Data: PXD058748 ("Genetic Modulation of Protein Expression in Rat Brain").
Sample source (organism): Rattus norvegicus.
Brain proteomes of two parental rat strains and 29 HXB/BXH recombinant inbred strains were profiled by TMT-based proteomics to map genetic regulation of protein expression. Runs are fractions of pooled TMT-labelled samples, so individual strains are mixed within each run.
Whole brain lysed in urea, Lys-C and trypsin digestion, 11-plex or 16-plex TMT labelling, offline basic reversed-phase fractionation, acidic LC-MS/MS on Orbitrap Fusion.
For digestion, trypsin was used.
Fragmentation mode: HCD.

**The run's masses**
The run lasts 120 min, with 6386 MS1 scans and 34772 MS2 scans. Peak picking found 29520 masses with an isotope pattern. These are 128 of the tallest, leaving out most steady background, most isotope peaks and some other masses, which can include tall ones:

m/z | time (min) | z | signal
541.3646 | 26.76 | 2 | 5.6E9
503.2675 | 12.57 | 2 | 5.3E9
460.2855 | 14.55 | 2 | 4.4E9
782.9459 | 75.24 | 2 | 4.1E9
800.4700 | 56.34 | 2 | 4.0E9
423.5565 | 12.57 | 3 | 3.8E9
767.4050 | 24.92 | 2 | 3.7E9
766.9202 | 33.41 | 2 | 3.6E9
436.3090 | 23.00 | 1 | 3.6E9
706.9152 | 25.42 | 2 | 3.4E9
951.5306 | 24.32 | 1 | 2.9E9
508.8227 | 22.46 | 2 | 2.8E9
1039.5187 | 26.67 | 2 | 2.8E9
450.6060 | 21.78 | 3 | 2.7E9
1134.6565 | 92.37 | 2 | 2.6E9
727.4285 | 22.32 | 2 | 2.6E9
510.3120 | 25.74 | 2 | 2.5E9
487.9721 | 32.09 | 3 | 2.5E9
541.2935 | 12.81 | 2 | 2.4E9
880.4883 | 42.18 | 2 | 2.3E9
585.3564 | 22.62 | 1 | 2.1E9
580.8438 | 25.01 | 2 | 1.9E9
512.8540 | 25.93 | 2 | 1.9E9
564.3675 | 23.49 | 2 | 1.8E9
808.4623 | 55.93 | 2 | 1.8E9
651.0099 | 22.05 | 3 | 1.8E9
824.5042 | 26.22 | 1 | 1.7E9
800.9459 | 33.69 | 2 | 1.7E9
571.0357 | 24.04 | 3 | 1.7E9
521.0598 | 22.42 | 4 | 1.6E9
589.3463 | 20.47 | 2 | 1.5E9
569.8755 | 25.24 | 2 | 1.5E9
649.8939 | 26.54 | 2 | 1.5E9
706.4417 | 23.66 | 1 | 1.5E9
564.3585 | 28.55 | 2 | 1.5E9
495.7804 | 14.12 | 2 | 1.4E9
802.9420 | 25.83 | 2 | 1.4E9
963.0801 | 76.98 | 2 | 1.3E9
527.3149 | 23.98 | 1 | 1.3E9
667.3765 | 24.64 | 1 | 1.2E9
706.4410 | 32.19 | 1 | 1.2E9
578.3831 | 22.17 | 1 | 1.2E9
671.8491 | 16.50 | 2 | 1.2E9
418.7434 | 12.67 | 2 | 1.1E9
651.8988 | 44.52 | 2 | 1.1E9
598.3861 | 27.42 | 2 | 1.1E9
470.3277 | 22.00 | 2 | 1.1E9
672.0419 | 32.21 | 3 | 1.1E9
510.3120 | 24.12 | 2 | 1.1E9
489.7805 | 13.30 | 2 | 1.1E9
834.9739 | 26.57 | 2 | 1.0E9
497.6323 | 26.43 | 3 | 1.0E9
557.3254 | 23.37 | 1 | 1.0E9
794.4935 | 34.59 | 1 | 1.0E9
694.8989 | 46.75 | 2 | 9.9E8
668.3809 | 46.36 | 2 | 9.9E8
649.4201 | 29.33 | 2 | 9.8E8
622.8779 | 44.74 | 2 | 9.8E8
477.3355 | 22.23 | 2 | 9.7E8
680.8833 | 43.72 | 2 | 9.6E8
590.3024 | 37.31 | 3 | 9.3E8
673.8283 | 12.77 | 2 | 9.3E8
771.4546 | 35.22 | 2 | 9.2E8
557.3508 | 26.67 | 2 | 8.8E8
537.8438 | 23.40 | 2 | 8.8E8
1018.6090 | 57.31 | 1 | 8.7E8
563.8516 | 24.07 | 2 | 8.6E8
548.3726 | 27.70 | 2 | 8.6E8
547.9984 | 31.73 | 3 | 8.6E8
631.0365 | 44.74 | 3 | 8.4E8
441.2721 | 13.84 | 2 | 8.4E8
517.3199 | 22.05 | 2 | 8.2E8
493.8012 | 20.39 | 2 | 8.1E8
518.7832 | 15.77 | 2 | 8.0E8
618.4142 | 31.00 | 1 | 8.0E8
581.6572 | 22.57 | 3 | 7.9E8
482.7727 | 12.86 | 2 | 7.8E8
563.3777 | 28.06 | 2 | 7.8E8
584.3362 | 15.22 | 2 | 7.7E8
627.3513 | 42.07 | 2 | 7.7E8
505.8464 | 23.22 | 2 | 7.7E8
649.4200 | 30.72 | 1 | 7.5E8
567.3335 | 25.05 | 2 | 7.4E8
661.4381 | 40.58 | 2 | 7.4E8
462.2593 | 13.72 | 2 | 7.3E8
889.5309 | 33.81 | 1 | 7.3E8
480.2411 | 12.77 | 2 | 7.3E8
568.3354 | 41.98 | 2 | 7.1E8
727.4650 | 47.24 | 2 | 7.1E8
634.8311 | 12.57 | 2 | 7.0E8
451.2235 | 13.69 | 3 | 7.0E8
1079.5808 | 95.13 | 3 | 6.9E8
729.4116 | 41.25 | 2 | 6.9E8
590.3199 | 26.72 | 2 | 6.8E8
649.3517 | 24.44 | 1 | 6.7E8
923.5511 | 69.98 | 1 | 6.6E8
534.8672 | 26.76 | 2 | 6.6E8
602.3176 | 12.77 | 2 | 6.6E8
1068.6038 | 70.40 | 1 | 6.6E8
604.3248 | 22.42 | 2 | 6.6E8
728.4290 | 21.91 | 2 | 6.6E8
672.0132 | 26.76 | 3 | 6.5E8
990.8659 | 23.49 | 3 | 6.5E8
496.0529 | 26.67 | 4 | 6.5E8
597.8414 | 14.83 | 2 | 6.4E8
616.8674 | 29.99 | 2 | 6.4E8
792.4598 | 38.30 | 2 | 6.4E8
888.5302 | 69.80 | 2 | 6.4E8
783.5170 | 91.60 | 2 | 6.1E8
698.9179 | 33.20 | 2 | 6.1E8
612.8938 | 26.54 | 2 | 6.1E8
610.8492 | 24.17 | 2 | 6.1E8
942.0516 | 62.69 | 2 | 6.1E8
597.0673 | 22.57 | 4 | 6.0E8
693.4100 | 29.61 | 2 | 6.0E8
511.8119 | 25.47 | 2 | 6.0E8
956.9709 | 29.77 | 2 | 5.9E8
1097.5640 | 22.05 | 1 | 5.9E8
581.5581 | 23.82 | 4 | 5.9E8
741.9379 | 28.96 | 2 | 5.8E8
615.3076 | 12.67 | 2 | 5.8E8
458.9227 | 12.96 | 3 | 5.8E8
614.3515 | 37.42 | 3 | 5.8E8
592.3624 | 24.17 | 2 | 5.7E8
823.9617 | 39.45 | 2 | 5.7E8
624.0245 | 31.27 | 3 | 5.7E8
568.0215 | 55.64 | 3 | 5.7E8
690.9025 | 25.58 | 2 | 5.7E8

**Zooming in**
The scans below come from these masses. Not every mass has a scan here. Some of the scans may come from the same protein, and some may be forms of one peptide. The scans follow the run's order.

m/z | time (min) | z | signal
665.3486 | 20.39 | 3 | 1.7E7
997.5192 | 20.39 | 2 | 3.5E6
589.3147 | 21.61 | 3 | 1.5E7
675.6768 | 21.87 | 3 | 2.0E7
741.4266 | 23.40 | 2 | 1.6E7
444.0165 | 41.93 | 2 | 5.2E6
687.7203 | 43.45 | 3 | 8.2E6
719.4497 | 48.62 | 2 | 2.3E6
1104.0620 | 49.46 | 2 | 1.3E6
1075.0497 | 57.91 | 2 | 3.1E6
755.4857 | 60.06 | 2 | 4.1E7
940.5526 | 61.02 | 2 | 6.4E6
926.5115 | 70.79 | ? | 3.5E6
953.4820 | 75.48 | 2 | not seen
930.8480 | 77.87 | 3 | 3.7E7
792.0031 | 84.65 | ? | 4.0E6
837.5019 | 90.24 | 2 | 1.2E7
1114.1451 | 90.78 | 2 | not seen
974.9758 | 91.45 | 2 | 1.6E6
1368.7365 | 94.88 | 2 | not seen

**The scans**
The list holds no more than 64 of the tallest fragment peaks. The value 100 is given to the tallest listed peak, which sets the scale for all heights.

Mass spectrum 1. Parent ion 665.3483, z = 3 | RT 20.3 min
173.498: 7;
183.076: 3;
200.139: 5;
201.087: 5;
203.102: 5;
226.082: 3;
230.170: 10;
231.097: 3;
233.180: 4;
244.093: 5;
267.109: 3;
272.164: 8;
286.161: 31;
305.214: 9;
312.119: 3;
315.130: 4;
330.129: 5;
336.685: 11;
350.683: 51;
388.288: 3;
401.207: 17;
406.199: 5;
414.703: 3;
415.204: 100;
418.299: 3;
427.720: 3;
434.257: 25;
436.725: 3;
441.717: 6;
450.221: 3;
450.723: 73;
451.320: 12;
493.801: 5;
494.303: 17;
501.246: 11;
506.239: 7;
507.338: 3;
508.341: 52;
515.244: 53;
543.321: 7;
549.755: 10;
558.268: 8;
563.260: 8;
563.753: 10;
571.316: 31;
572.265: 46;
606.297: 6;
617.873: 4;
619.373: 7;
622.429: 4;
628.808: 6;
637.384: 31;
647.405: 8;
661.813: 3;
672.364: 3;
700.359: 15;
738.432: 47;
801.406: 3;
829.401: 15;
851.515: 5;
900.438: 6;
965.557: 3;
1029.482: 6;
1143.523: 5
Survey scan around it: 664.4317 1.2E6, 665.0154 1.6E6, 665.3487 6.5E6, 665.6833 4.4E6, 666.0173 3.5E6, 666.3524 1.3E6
Best candidate: [+304.2071]-EHEEAENITEGK[+304.2071] - 99%
Fragment assignments: 415.204 [b4 2+]; 450.723 [b5 2+]; 515.244 [b6 2+]; 508.341 [y2]; 350.683 [b3 2+]; 738.432 [y4]; 572.265 [b7 2+]; 637.384 [y3]; 571.316 [b2]; 286.161 [b2 2+]; 434.257 [b1]; 829.401 [b4]; 700.359 [b3]; 451.320 [y1]; 563.753 [b7-NH3 2+]; 305.214 [whole tag]; 563.260 [b7-H2O 2+]; 506.239 [b6-H2O 2+]; 619.373 [y3-H2O]; 543.321 [a2]; 441.717 [b5-H2O 2+]; 628.808 [b8 2+]; 900.438 [b5]; 1029.482 [b6]; 851.515 [y5]; 203.102 [TE-CO internal]; 1143.523 [b7]; 201.087 [EA internal]; 330.129 [EEA internal]; 406.199 [b4-H2O 2+]; 244.093 [EN internal]; 315.130 [AEN internal]; 231.097 [TE internal]; 312.119 [EEA-H2O internal]; 672.364 [a3]; 183.076 [EA-H2O internal]; 226.082 [EN-H2O internal]; 965.557 [y6]; 801.406 [a4]; 267.109 [HE internal]

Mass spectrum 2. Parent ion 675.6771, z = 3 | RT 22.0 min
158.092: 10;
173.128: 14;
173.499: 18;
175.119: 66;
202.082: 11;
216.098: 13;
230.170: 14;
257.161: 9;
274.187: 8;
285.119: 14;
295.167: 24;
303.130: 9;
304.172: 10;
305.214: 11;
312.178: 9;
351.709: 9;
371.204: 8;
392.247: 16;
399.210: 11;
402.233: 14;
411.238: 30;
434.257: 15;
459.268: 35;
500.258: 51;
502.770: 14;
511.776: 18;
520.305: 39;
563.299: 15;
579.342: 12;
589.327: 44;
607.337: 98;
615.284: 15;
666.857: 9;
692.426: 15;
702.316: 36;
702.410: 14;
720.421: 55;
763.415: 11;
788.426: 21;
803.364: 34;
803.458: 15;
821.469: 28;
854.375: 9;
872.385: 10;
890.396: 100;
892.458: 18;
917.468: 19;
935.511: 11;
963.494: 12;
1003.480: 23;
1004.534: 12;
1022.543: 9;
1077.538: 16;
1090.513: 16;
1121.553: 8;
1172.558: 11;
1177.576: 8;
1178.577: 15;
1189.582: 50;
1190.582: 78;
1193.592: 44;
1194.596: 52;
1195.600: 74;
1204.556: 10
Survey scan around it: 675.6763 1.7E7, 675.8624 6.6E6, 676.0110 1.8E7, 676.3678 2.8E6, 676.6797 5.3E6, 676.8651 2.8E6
Best candidate: [+304.2071]-SQSLTNSLSTSDTSHR - 99%
Fragment assignments: 890.396 [y8]; 607.337 [b3]; 175.119 [y1]; 720.421 [b4]; 500.258 [y4]; 589.327 [b3-H2O]; 520.305 [b2]; 702.316 [y6]; 803.364 [y7]; 821.469 [b5]; 1003.480 [y9]; 392.247 [b1]; 1090.513 [y10]; 615.284 [y5]; 803.458 [b5-H2O]; 692.426 [a4]; 702.410 [b4-H2O]; 285.119 [TNS-H2O internal]; 216.098 [QS internal]; 1004.534 [b7-H2O]; 579.342 [a3]; 202.082 [NS internal]; 305.214 [whole tag]; 935.511 [b6]; 399.210 [y3]; 158.092 [y1-NH3]; 872.385 [y8-H2O]; 1204.556 [y11]; 1022.543 [b7]; 312.178 [y2]; 303.130 [TNS internal]

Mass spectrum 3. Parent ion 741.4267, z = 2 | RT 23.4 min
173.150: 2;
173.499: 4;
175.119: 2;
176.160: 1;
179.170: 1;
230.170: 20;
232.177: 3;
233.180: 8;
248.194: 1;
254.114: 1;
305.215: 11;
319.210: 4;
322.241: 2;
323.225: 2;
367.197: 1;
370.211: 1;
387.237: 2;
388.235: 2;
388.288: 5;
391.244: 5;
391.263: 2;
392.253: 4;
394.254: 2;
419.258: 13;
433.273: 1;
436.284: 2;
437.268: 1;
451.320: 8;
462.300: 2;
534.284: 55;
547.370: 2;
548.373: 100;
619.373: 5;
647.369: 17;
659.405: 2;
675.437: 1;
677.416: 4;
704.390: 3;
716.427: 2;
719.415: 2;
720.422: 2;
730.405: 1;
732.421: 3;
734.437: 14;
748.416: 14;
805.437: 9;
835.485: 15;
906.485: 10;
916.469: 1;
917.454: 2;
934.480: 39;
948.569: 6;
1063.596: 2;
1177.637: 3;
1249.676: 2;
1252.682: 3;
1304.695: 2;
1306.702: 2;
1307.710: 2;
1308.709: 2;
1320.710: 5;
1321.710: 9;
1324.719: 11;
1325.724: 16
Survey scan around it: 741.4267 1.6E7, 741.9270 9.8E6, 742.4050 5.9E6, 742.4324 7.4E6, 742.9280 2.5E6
Best candidate: [+304.2071]-NDITGEPK[+304.2071] - 99%
Fragment assignments: 548.373 [y2]; 534.284 [b2]; 934.480 [b6]; 647.369 [b3]; 835.485 [y5]; 734.437 [y4]; 748.416 [b4]; 419.258 [b1]; 305.215 [whole tag]; 906.485 [a6]; 805.437 [b5]; 451.320 [y1]; 948.569 [y6]; 619.373 [a3]; 677.416 [y3]; 732.421 [p-H2O 2+]; 1063.596 [y7]; 659.405 [y3-H2O]; 917.454 [b6-NH3]; 391.263 [a1]; 720.422 [a4]; 716.427 [y4-H2O]; 730.405 [b4-H2O]; 916.469 [b6-H2O]

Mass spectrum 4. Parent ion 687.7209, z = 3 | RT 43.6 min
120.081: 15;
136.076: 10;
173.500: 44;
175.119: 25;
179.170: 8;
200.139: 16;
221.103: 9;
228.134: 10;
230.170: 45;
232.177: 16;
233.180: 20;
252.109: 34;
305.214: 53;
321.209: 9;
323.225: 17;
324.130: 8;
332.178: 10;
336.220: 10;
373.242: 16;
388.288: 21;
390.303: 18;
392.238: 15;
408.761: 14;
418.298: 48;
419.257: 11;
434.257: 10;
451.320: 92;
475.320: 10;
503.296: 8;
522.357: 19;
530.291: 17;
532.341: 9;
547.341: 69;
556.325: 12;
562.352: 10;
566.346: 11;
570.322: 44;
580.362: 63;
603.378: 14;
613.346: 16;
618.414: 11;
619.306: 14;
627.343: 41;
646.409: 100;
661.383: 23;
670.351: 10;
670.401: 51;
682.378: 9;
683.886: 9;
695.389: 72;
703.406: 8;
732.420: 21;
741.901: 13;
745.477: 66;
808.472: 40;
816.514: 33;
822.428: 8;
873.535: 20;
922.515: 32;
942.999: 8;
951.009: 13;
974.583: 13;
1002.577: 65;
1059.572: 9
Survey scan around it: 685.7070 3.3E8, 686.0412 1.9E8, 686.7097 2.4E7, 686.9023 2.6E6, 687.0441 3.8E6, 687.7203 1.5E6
Best candidate: [+304.2071]-IEVVAGEHNIDEK[+304.2071] - 99%
Fragment assignments: 646.409 [b3]; 451.320 [y1]; 695.389 [y3]; 547.341 [b2]; 745.477 [b4]; 1002.577 [b7]; 580.362 [y2]; 305.214 [whole tag]; 418.298 [b1]; 570.322 [b8 2+]; 627.343 [b9 2+]; 808.472 [y4]; 252.109 [HN internal]; 816.514 [b5]; 922.515 [y5]; 873.535 [b6]; 390.303 [a1]; 530.291 [y6 2+]; 200.139 [NI-CO internal]; 974.583 [a7]; 618.414 [a3]; 562.352 [y2-H2O]; 228.134 [NI internal]; 1059.572 [y6]; 683.886 [b10 2+]; 324.130 [GEH internal]; 822.428 [y12 2+]

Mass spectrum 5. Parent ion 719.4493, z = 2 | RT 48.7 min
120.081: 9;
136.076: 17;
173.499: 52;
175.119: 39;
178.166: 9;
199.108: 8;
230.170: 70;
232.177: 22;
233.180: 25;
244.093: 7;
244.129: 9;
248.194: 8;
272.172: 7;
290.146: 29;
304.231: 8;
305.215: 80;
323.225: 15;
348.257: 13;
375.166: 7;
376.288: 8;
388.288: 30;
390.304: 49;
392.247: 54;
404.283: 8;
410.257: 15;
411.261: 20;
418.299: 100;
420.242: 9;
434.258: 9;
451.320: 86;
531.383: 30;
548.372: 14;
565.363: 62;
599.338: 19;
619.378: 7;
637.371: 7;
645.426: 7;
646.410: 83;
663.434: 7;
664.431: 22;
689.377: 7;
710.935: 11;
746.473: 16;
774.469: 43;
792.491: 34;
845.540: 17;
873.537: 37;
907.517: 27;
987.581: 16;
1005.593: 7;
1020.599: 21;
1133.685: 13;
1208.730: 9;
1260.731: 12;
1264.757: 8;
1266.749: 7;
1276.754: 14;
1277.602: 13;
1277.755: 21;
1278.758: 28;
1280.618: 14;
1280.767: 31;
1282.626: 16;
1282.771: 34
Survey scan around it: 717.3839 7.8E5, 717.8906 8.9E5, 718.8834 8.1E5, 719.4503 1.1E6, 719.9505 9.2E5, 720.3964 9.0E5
Best candidate: [+304.2071]-LLDQVNK[+304.2071] - 99%
Fragment assignments: 418.299 [b1]; 451.320 [y1]; 646.410 [b3]; 305.215 [whole tag]; 565.363 [y2]; 390.304 [a1]; 774.469 [b4]; 873.537 [b5]; 792.491 [y4]; 531.383 [b2]; 907.517 [y5]; 664.431 [y3]; 1020.599 [y6]; 845.540 [a5]; 746.473 [a4]; 987.581 [b6]; 710.935 [p-NH3 2+]; 244.093 [DQ internal]

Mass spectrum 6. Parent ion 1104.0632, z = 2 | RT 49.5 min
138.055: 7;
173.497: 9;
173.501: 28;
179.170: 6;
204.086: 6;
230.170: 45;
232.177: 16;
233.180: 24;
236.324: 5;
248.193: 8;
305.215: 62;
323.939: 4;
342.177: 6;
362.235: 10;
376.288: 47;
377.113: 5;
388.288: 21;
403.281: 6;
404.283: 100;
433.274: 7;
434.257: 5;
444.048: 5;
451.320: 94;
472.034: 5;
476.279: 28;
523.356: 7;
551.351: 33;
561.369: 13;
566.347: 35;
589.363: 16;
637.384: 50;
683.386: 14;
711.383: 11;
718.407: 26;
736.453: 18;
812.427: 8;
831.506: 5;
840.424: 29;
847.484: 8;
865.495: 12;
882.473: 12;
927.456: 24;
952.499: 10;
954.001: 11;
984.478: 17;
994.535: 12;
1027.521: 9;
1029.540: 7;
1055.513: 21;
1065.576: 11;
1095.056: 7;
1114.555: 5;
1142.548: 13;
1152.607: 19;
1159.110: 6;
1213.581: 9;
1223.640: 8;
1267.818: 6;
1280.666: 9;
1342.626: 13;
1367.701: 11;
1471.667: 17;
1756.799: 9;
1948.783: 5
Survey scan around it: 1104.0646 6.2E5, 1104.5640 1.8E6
Best candidate: [+304.2071]-VFC[+57.0215]ESGASAEEVADK[+304.2071] - 99%
Fragment assignments: 404.283 [b1]; 451.320 [y1]; 305.215 [whole tag]; 637.384 [y3]; 376.288 [a1]; 566.347 [y2]; 551.351 [b2]; 840.424 [b4]; 927.456 [b5]; 1055.513 [b7]; 1152.607 [y8]; 736.453 [y4]; 984.478 [b6]; 1471.667 [b11]; 683.386 [a3]; 1342.626 [b10]; 1142.548 [b8]; 994.535 [y6]; 865.495 [y5]; 711.383 [b3]; 1065.576 [y7]; 1367.701 [y11]; 1280.666 [y10]; 1213.581 [b9]; 1027.521 [a7]; 1756.799 [b14]; 812.427 [a4]; 847.484 [y5-H2O]; 1223.640 [y9]; 1095.056 [p-H2O 2+]; 523.356 [a2]; 1114.555 [a8]; 377.113 [C[+57.0215]ES internal]

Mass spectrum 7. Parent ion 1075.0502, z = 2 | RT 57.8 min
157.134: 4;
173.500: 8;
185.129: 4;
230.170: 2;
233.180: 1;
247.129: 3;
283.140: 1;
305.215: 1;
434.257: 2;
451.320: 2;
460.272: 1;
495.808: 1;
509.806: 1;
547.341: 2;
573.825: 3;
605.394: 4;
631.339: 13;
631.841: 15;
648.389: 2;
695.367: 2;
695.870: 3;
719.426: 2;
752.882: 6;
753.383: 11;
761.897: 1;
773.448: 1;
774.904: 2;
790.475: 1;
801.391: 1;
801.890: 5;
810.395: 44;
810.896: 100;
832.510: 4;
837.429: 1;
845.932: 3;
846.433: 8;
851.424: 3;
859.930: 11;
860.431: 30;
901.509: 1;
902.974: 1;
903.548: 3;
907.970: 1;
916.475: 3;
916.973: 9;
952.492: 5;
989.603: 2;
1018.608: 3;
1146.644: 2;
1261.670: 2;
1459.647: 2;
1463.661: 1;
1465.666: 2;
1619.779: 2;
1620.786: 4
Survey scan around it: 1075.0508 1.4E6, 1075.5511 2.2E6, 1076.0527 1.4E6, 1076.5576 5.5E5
Best candidate: [+304.2071]-SRLEQVEDQDDVIALD - 99%
Fragment assignments: 810.395 [b11 2+]; 631.841 [b8 2+ iso1]; 631.339 [b8 2+]; 859.930 [b12 2+]; 752.882 [b10 2+]; 801.890 [b11-NH3 2+]; 247.129 [y2]; 851.424 [b12-NH3 2+]; 916.475 [b13 2+]; 1261.670 [b8]; 695.367 [b9 2+]; 1619.779 [b11]; 1146.644 [b7]; 790.475 [b4]; 801.391 [b11-H2O 2+]; 305.215 [whole tag]; 773.448 [b4-NH3]; 901.509 [b5-NH3]

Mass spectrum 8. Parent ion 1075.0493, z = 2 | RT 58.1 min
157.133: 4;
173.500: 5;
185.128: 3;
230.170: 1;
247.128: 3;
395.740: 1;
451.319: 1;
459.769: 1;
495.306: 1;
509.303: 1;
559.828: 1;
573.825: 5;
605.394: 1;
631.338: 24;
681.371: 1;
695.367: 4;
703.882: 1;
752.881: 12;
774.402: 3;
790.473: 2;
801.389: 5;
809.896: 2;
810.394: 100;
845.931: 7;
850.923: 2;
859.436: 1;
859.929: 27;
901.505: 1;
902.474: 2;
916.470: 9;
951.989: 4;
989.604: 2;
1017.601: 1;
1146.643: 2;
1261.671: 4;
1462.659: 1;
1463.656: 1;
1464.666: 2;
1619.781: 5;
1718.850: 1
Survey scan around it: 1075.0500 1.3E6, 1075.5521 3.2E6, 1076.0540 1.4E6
Same precursor as scan 7 and at about the same time. The peaks in common include scan 7's b8 2+, b9 2+, b10 2+, b11, b11 2+, b12 2+, b13 2+ and y2.
Best candidate: [+304.2071]-SRLEQVEDQDDVIALD - 99%
Fragment assignments: 810.394 [b11 2+]; 859.929 [b12 2+]; 631.338 [b8 2+]; 752.881 [b10 2+]; 916.470 [b13 2+]; 801.389 [b11-H2O 2+]; 1619.781 [b11]; 157.133 [IA-CO internal]; 951.989 [b14 2+]; 695.367 [b9 2+]; 1261.671 [b8]; 247.128 [y2]; 185.128 [IA internal]; 850.923 [b12-H2O 2+]; 790.473 [b4]; 1146.643 [b7]; 989.604 [a6]; 901.505 [b5-NH3]; 1017.601 [b6]; 1718.850 [b12]

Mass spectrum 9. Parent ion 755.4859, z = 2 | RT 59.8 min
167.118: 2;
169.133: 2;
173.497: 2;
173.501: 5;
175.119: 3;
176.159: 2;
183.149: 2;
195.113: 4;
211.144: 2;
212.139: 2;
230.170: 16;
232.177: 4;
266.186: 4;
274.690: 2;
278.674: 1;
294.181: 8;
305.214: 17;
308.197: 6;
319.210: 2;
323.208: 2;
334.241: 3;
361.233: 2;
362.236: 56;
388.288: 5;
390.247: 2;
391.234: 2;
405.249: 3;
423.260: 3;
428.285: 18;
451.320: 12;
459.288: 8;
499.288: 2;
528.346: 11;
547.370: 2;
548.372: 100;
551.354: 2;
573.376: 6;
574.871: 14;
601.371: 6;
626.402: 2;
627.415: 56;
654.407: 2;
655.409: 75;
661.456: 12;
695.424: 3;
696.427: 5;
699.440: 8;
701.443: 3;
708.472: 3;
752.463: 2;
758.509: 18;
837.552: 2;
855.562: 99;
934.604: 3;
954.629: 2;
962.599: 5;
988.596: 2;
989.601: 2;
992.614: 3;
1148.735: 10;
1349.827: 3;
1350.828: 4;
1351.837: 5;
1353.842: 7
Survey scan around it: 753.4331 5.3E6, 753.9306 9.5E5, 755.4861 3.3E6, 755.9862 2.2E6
Best candidate: [+304.2071]-GPPVPPLPK[+304.2071] - 99%
Fragment assignments: 548.372 [y2]; 855.562 [y5]; 655.409 [b4]; 362.236 [b1]; 627.415 [a4]; 428.285 [y5 2+]; 758.509 [y4]; 305.214 [whole tag]; 574.871 [y8 2+]; 661.456 [y3]; 451.320 [y1]; 528.346 [a3]; 1148.735 [y8]; 294.181 [PPV internal]; 459.288 [b2]; 308.197 [PPL internal]; 601.371 [PPVPPL internal]; 962.599 [b7]; 195.113 [PP internal]; 334.241 [a1]; 934.604 [a7]; 405.249 [PPLP internal]; 167.118 [PP-CO internal]; 752.463 [b5]; 183.149 [PL-CO internal]; 391.234 [PPVP internal]; 211.144 [PL internal]; 954.629 [y6]

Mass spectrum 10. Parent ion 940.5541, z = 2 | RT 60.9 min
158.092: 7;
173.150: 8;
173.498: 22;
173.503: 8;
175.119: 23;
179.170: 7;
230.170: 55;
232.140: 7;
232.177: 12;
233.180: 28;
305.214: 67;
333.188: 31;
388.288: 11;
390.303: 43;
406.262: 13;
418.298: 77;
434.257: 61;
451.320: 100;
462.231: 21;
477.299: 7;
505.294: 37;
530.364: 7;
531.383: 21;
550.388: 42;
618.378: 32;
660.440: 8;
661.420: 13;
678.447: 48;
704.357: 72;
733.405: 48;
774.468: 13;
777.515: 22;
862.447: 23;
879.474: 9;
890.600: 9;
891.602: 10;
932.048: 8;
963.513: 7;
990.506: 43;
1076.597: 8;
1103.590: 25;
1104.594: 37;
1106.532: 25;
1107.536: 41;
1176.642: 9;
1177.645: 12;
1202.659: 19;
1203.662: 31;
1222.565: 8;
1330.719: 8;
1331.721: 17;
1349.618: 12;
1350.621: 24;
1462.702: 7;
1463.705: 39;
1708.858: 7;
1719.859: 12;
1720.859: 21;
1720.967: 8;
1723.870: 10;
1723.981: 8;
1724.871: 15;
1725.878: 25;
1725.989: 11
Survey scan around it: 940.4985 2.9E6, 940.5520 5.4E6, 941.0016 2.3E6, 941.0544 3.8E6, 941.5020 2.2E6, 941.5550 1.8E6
Best candidate: [+304.2071]-EALDEQLVQVK[+304.2071] - 99%
Fragment assignments: 451.320 [y1]; 305.214 [whole tag]; 434.257 [b1]; 733.405 [b4]; 678.447 [y3]; 990.506 [b6]; 550.388 [y2]; 505.294 [b2]; 618.378 [b3]; 1103.590 [b7]; 862.447 [b5]; 777.515 [y4]; 1202.659 [b8]; 406.262 [a1]; 661.420 [y3-NH3]; 890.600 [y5]; 932.048 [p-NH3 2+]; 1330.719 [b9]; 660.440 [y3-H2O]; 477.299 [a2]
Probable second peptide in the scan: [+304.2071]-ILGADTSVDLEETGR (2+), giving 175.119 [y1]; 232.140 [y2]; 333.188 [y3]; 462.231 [y4]; 531.383 [b2]; 704.357 [y6]; 774.468 [b5]; 1106.532 [y10]; 1176.642 [b9]; 1349.618 [y13]; 1462.702 [y14]

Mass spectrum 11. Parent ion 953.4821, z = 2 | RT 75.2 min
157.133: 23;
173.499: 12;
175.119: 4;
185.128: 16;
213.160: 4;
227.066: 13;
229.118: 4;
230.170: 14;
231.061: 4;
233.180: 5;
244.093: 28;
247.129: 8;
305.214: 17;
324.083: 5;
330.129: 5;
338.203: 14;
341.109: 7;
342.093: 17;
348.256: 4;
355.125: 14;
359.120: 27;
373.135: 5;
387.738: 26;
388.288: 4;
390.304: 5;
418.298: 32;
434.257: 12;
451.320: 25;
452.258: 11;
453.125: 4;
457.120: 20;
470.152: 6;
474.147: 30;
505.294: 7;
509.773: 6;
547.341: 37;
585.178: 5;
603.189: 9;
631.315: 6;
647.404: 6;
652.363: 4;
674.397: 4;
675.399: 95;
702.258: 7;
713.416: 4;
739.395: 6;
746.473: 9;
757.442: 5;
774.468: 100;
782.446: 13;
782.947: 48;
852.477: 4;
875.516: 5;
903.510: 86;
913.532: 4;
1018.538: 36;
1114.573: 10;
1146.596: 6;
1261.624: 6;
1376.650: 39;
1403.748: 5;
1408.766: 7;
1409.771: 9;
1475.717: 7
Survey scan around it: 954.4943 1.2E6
Against scan 8, this peptide measures about 243.13 Da lighter. Recurring here: scan 8's y2. Moved by the same mass: scan 8's b4 to 547.341 (b2 here), b6 to 774.468 (b4 here), b7 to 903.510 (b5 here), b8 to 1018.538 (b6 here), b11 to 1376.650 (b9 here).
Best candidate: [+304.2071]-LEQVEDQDDVIALD - 99%
Fragment assignments: 774.468 [b4]; 675.399 [b3]; 903.510 [b5]; 1376.650 [b9]; 547.341 [b2]; 1018.538 [b6]; 418.298 [b1]; 474.147 [DQDD internal]; 244.093 [DQ internal]; 359.120 [DQD internal]; 157.133 [IA-CO internal]; 305.214 [whole tag]; 185.128 [IA internal]; 355.125 [EDQ-H2O internal]; 746.473 [a4]; 247.129 [y2]; 1475.717 [b10]; 1146.596 [b7]; 647.404 [a3]; 1261.624 [b8]; 390.304 [a1]; 757.442 [b4-NH3]; 373.135 [EDQ internal]; 330.129 [DDV internal]; 875.516 [a5]; 213.160 [VI internal]; 229.118 [y2-H2O]; 231.061 [DD internal]

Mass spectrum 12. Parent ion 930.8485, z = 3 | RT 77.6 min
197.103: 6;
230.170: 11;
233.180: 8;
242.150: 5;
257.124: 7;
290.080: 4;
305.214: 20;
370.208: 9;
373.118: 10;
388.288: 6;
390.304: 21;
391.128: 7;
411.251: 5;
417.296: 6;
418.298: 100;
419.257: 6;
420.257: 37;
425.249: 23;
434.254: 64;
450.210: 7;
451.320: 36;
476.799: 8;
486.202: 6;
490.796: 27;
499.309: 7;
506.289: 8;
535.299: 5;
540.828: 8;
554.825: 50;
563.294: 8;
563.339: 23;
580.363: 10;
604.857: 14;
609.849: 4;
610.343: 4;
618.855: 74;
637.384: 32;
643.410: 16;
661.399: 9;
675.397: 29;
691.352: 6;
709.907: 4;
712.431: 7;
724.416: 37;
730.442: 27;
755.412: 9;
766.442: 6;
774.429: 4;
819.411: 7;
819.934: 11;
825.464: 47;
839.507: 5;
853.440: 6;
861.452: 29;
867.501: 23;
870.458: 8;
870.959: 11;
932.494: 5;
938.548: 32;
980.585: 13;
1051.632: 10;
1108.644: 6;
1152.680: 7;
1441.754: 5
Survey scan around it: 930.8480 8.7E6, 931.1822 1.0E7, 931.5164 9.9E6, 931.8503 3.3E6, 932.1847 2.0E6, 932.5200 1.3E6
Best candidate: [+304.2071]-IPQSHIQQIC[+57.0215]ETILTSGEK[+304.2071] - 99%
Fragment assignments: 418.298 [b1]; 618.855 [b8 2+]; 434.254 [b5 2+]; 554.825 [b7 2+]; 825.464 [y5]; 724.416 [y4]; 451.320 [y1]; 938.548 [y6]; 637.384 [y3]; 675.397 [b9 2+]; 861.452 [b12-H2O 2+]; 490.796 [b6 2+]; 730.442 [b4]; 563.339 [y2-NH3]; 867.501 [b5]; 425.249 [b5-H2O 2+]; 390.304 [a1]; 305.214 [whole tag]; 643.410 [b3]; 980.585 [b6]; 870.959 [b12 2+ iso1]; 819.934 [b11 2+]; 1051.632 [y7]; 373.118 [C[+57.0215]ET-H2O internal]; 580.363 [y2]; 755.412 [b10 2+]; 370.208 [IQQ internal]; 870.458 [b12 2+]; 563.294 [PQSHI internal]; 1152.680 [y8]; 257.124 [QQ internal]; 450.210 [PQSH internal]; 712.431 [b4-H2O]; 391.128 [C[+57.0215]ET internal]; 691.352 [PQSHIQ internal]; 1108.644 [b7]; 1441.754 [y10]; 242.150 [IQ internal]; 839.507 [a5]; 290.080 [C[+57.0215]E internal]; 609.849 [b8-H2O 2+]; 610.343 [b8-NH3 2+]

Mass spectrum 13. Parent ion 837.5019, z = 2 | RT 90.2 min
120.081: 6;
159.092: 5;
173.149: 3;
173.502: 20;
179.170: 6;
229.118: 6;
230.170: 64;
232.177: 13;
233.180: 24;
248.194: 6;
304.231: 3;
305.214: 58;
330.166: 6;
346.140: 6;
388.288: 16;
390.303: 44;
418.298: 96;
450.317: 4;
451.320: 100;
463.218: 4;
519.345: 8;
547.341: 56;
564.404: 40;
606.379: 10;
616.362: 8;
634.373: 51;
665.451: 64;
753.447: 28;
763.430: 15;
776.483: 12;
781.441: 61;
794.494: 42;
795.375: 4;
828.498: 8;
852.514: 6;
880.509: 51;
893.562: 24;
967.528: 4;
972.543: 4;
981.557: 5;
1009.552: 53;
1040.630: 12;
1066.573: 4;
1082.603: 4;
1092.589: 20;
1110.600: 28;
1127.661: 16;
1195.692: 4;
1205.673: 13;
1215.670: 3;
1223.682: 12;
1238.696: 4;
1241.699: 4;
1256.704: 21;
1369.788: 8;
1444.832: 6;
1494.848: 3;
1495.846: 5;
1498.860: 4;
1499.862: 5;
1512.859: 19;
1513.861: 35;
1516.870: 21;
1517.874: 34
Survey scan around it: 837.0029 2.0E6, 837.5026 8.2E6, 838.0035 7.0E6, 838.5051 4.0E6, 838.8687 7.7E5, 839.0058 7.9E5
Best candidate: [+304.2071]-IESFVETLK[+304.2071] - 99%
Fragment assignments: 451.320 [y1]; 418.298 [b1]; 665.451 [y3]; 781.441 [b4]; 305.214 [whole tag]; 547.341 [b2]; 1009.552 [b6]; 880.509 [b5]; 634.373 [b3]; 390.303 [a1]; 794.494 [y4]; 564.404 [y2]; 1110.600 [b7]; 753.447 [a4]; 893.562 [y5]; 1256.704 [y8]; 1092.589 [b7-H2O]; 1127.661 [y7]; 763.430 [b4-H2O]; 1205.673 [b8-H2O]; 1223.682 [b8]; 1040.630 [y6]; 776.483 [y4-H2O]; 606.379 [a3]; 519.345 [a2]; 828.498 [p-H2O 2+]; 616.362 [b3-H2O]; 852.514 [a5]; 229.118 [VE internal]; 120.081 [Imm-F]; 330.166 [VET internal]; 981.557 [a6]; 1082.603 [a7]; 1238.696 [y8-H2O]; 1195.692 [a8]; 463.218 [ESFV internal]

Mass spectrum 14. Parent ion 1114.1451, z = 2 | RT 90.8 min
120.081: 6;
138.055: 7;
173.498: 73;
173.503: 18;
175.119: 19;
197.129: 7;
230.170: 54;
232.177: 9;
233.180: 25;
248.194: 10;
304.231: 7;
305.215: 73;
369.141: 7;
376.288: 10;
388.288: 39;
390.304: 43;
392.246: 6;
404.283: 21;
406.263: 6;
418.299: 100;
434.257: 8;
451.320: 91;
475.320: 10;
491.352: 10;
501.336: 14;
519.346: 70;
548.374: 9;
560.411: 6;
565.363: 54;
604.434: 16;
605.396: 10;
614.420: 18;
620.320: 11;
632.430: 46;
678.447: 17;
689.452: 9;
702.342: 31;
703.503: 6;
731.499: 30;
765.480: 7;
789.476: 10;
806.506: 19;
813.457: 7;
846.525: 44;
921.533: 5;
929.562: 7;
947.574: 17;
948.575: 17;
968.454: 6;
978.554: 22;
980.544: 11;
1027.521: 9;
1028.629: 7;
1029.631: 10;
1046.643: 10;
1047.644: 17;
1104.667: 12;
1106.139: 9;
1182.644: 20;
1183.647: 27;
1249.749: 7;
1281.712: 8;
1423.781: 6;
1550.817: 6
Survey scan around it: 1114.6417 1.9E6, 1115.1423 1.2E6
Best candidate: [+304.2071]-LTIVNTVGFGDQINK[+304.2071] - 99%
Fragment assignments: 418.299 [b1]; 451.320 [y1]; 305.215 [whole tag]; 519.346 [b2]; 565.363 [y2]; 632.430 [b3]; 390.304 [a1]; 731.499 [b4]; 1183.647 [y8 iso1]; 978.554 [y6]; 1182.644 [y8]; 806.506 [y4]; 614.420 [b3-H2O]; 678.447 [y3]; 604.434 [a3]; 501.336 [b2-H2O]; 491.352 [a2]; 789.476 [y4-NH3]; 1281.712 [y9]; 929.562 [b6-NH3]; 1249.749 [b9]; 1028.629 [b7-NH3]; 120.081 [Imm-F]; 703.503 [a4]; 921.533 [y5]

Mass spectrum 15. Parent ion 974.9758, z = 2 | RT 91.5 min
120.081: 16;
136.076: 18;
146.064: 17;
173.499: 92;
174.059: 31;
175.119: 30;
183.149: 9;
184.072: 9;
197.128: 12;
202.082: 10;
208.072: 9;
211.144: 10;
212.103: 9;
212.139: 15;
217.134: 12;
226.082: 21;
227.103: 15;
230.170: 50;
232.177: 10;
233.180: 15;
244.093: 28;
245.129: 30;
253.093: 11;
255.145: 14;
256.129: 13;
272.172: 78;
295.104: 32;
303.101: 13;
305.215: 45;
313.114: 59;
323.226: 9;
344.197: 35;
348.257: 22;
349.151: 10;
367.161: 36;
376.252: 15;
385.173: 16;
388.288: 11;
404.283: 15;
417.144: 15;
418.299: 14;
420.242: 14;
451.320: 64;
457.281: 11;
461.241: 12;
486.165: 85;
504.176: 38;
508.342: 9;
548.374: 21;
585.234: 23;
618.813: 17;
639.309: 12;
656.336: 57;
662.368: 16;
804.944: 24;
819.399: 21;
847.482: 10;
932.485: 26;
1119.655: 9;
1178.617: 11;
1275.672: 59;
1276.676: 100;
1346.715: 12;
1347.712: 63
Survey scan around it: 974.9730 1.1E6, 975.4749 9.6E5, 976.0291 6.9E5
Best candidate: [+42.0106]-MENSVAPFVLYPGTEPR - 99%
Fragment assignments: 486.165 [b4-H2O]; 272.172 [y2]; 1275.672 [y11]; 656.336 [y6]; 504.176 [b4]; 344.197 [PFV internal]; 174.059 [b1]; 175.119 [y1]; 932.485 [y8]; 585.234 [b5-H2O]; 819.399 [y7]; 136.076 [Imm-Y]; 146.064 [a1]; 120.081 [Imm-F]; 385.173 [PGTE internal]; 417.144 [b3]; 255.145 [y2-NH3]; 256.129 [PGT internal]; 303.101 [b2]; 1346.715 [y12]; 639.309 [y6-NH3]; 1178.617 [y10]; 457.281 [PFVL internal]

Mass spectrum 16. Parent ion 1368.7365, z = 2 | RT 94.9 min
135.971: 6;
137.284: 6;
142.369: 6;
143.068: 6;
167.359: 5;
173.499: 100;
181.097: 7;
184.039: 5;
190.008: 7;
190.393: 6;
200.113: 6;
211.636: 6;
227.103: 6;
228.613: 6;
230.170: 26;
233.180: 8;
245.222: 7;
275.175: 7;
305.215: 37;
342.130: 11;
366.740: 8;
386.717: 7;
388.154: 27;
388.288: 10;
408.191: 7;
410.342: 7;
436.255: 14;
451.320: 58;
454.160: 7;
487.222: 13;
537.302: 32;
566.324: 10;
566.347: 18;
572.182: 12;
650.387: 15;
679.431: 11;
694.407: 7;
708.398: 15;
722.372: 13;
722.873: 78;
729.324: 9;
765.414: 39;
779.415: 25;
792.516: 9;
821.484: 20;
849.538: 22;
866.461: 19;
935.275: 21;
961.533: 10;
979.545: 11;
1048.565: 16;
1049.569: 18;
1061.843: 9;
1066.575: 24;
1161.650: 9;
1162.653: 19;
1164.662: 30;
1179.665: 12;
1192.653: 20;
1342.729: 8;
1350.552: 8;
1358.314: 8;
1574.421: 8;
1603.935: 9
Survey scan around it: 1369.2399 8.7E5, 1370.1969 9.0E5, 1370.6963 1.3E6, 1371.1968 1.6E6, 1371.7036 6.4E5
Best candidate: [+304.2071]-MTLDTLSIYETPSMGLLDK[+304.2071] - 99%
Fragment assignments: 451.320 [y1]; 765.414 [b4]; 305.215 [whole tag]; 537.302 [b2]; 1164.662 [y8]; 779.415 [y11 2+]; 1066.575 [b7]; 849.538 [y5]; 866.461 [b5]; 566.347 [y2]; 1049.569 [b7-H2O iso1]; 1048.565 [b7-H2O]; 650.387 [b3]; 436.255 [b1]; 1179.665 [b8]; 679.431 [y3]; 979.545 [b6]; 961.533 [b6-H2O]; 792.516 [y4]; 1161.650 [b8-H2O]; 1342.729 [b9]
Probable second peptide in the scan: [+304.2071]-NFAALLEEHDIFVPEDDDDDD (2+), giving 566.324 [b2]; 708.398 [b4]; 821.484 [b5]; 935.275 [y8]; 1192.653 [b8]

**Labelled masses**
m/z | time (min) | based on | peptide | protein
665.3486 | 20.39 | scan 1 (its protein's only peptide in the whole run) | [+304.2071]-EHEEAENITEGK[+304.2071] | Slc12a6 (rests on one peptide)
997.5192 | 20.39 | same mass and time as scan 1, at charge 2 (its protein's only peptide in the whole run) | [+304.2071]-EHEEAENITEGK[+304.2071] | Slc12a6 (rests on one peptide)
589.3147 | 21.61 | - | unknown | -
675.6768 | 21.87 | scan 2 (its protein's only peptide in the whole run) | [+304.2071]-SQSLTNSLSTSDTSHR | Syn3 (rests on one peptide)
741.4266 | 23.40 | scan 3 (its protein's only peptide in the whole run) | [+304.2071]-NDITGEPK[+304.2071] | Nqo1 (rests on one peptide)
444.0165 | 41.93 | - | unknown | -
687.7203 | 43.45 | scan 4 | [+304.2071]-IEVVAGEHNIDEK[+304.2071] | F9
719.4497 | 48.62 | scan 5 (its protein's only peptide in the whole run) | [+304.2071]-LLDQVNK[+304.2071] | Gpc5 (rests on one peptide)
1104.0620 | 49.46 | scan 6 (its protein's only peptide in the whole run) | [+304.2071]-VFC[+57.0215]ESGASAEEVADK[+304.2071] | Thnsl1 (rests on one peptide)
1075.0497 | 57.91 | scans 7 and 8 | [+304.2071]-SRLEQVEDQDDVIALD | Uba2
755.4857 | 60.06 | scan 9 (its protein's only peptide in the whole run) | [+304.2071]-GPPVPPLPK[+304.2071] | Amph (rests on one peptide)
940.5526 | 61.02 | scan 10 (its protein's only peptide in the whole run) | [+304.2071]-EALDEQLVQVK[+304.2071] | Jakmip1 (rests on one peptide)
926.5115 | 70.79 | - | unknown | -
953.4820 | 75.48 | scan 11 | [+304.2071]-LEQVEDQDDVIALD | Uba2
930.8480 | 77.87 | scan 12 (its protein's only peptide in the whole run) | [+304.2071]-IPQSHIQQIC[+57.0215]ETILTSGEK[+304.2071] | Lancl1 (rests on one peptide)
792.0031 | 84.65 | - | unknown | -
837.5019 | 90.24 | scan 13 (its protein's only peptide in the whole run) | [+304.2071]-IESFVETLK[+304.2071] | Eif2b2 (rests on one peptide)
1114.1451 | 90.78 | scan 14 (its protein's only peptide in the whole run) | [+304.2071]-LTIVNTVGFGDQINK[+304.2071] | Septin10 (rests on one peptide)
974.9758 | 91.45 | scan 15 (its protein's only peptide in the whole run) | [+42.0106]-MENSVAPFVLYPGTEPR | Kbtbd11 (rests on one peptide)
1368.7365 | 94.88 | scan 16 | [+304.2071]-MTLDTLSIYETPSMGLLDK[+304.2071] | Eif3b

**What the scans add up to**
- Scans 7, 8 and 11: 2 peptides of SUMO-activating enzyme subunit 2 (Uba2, B1WC32). These scans cover residues 624-639 of its 639 residues.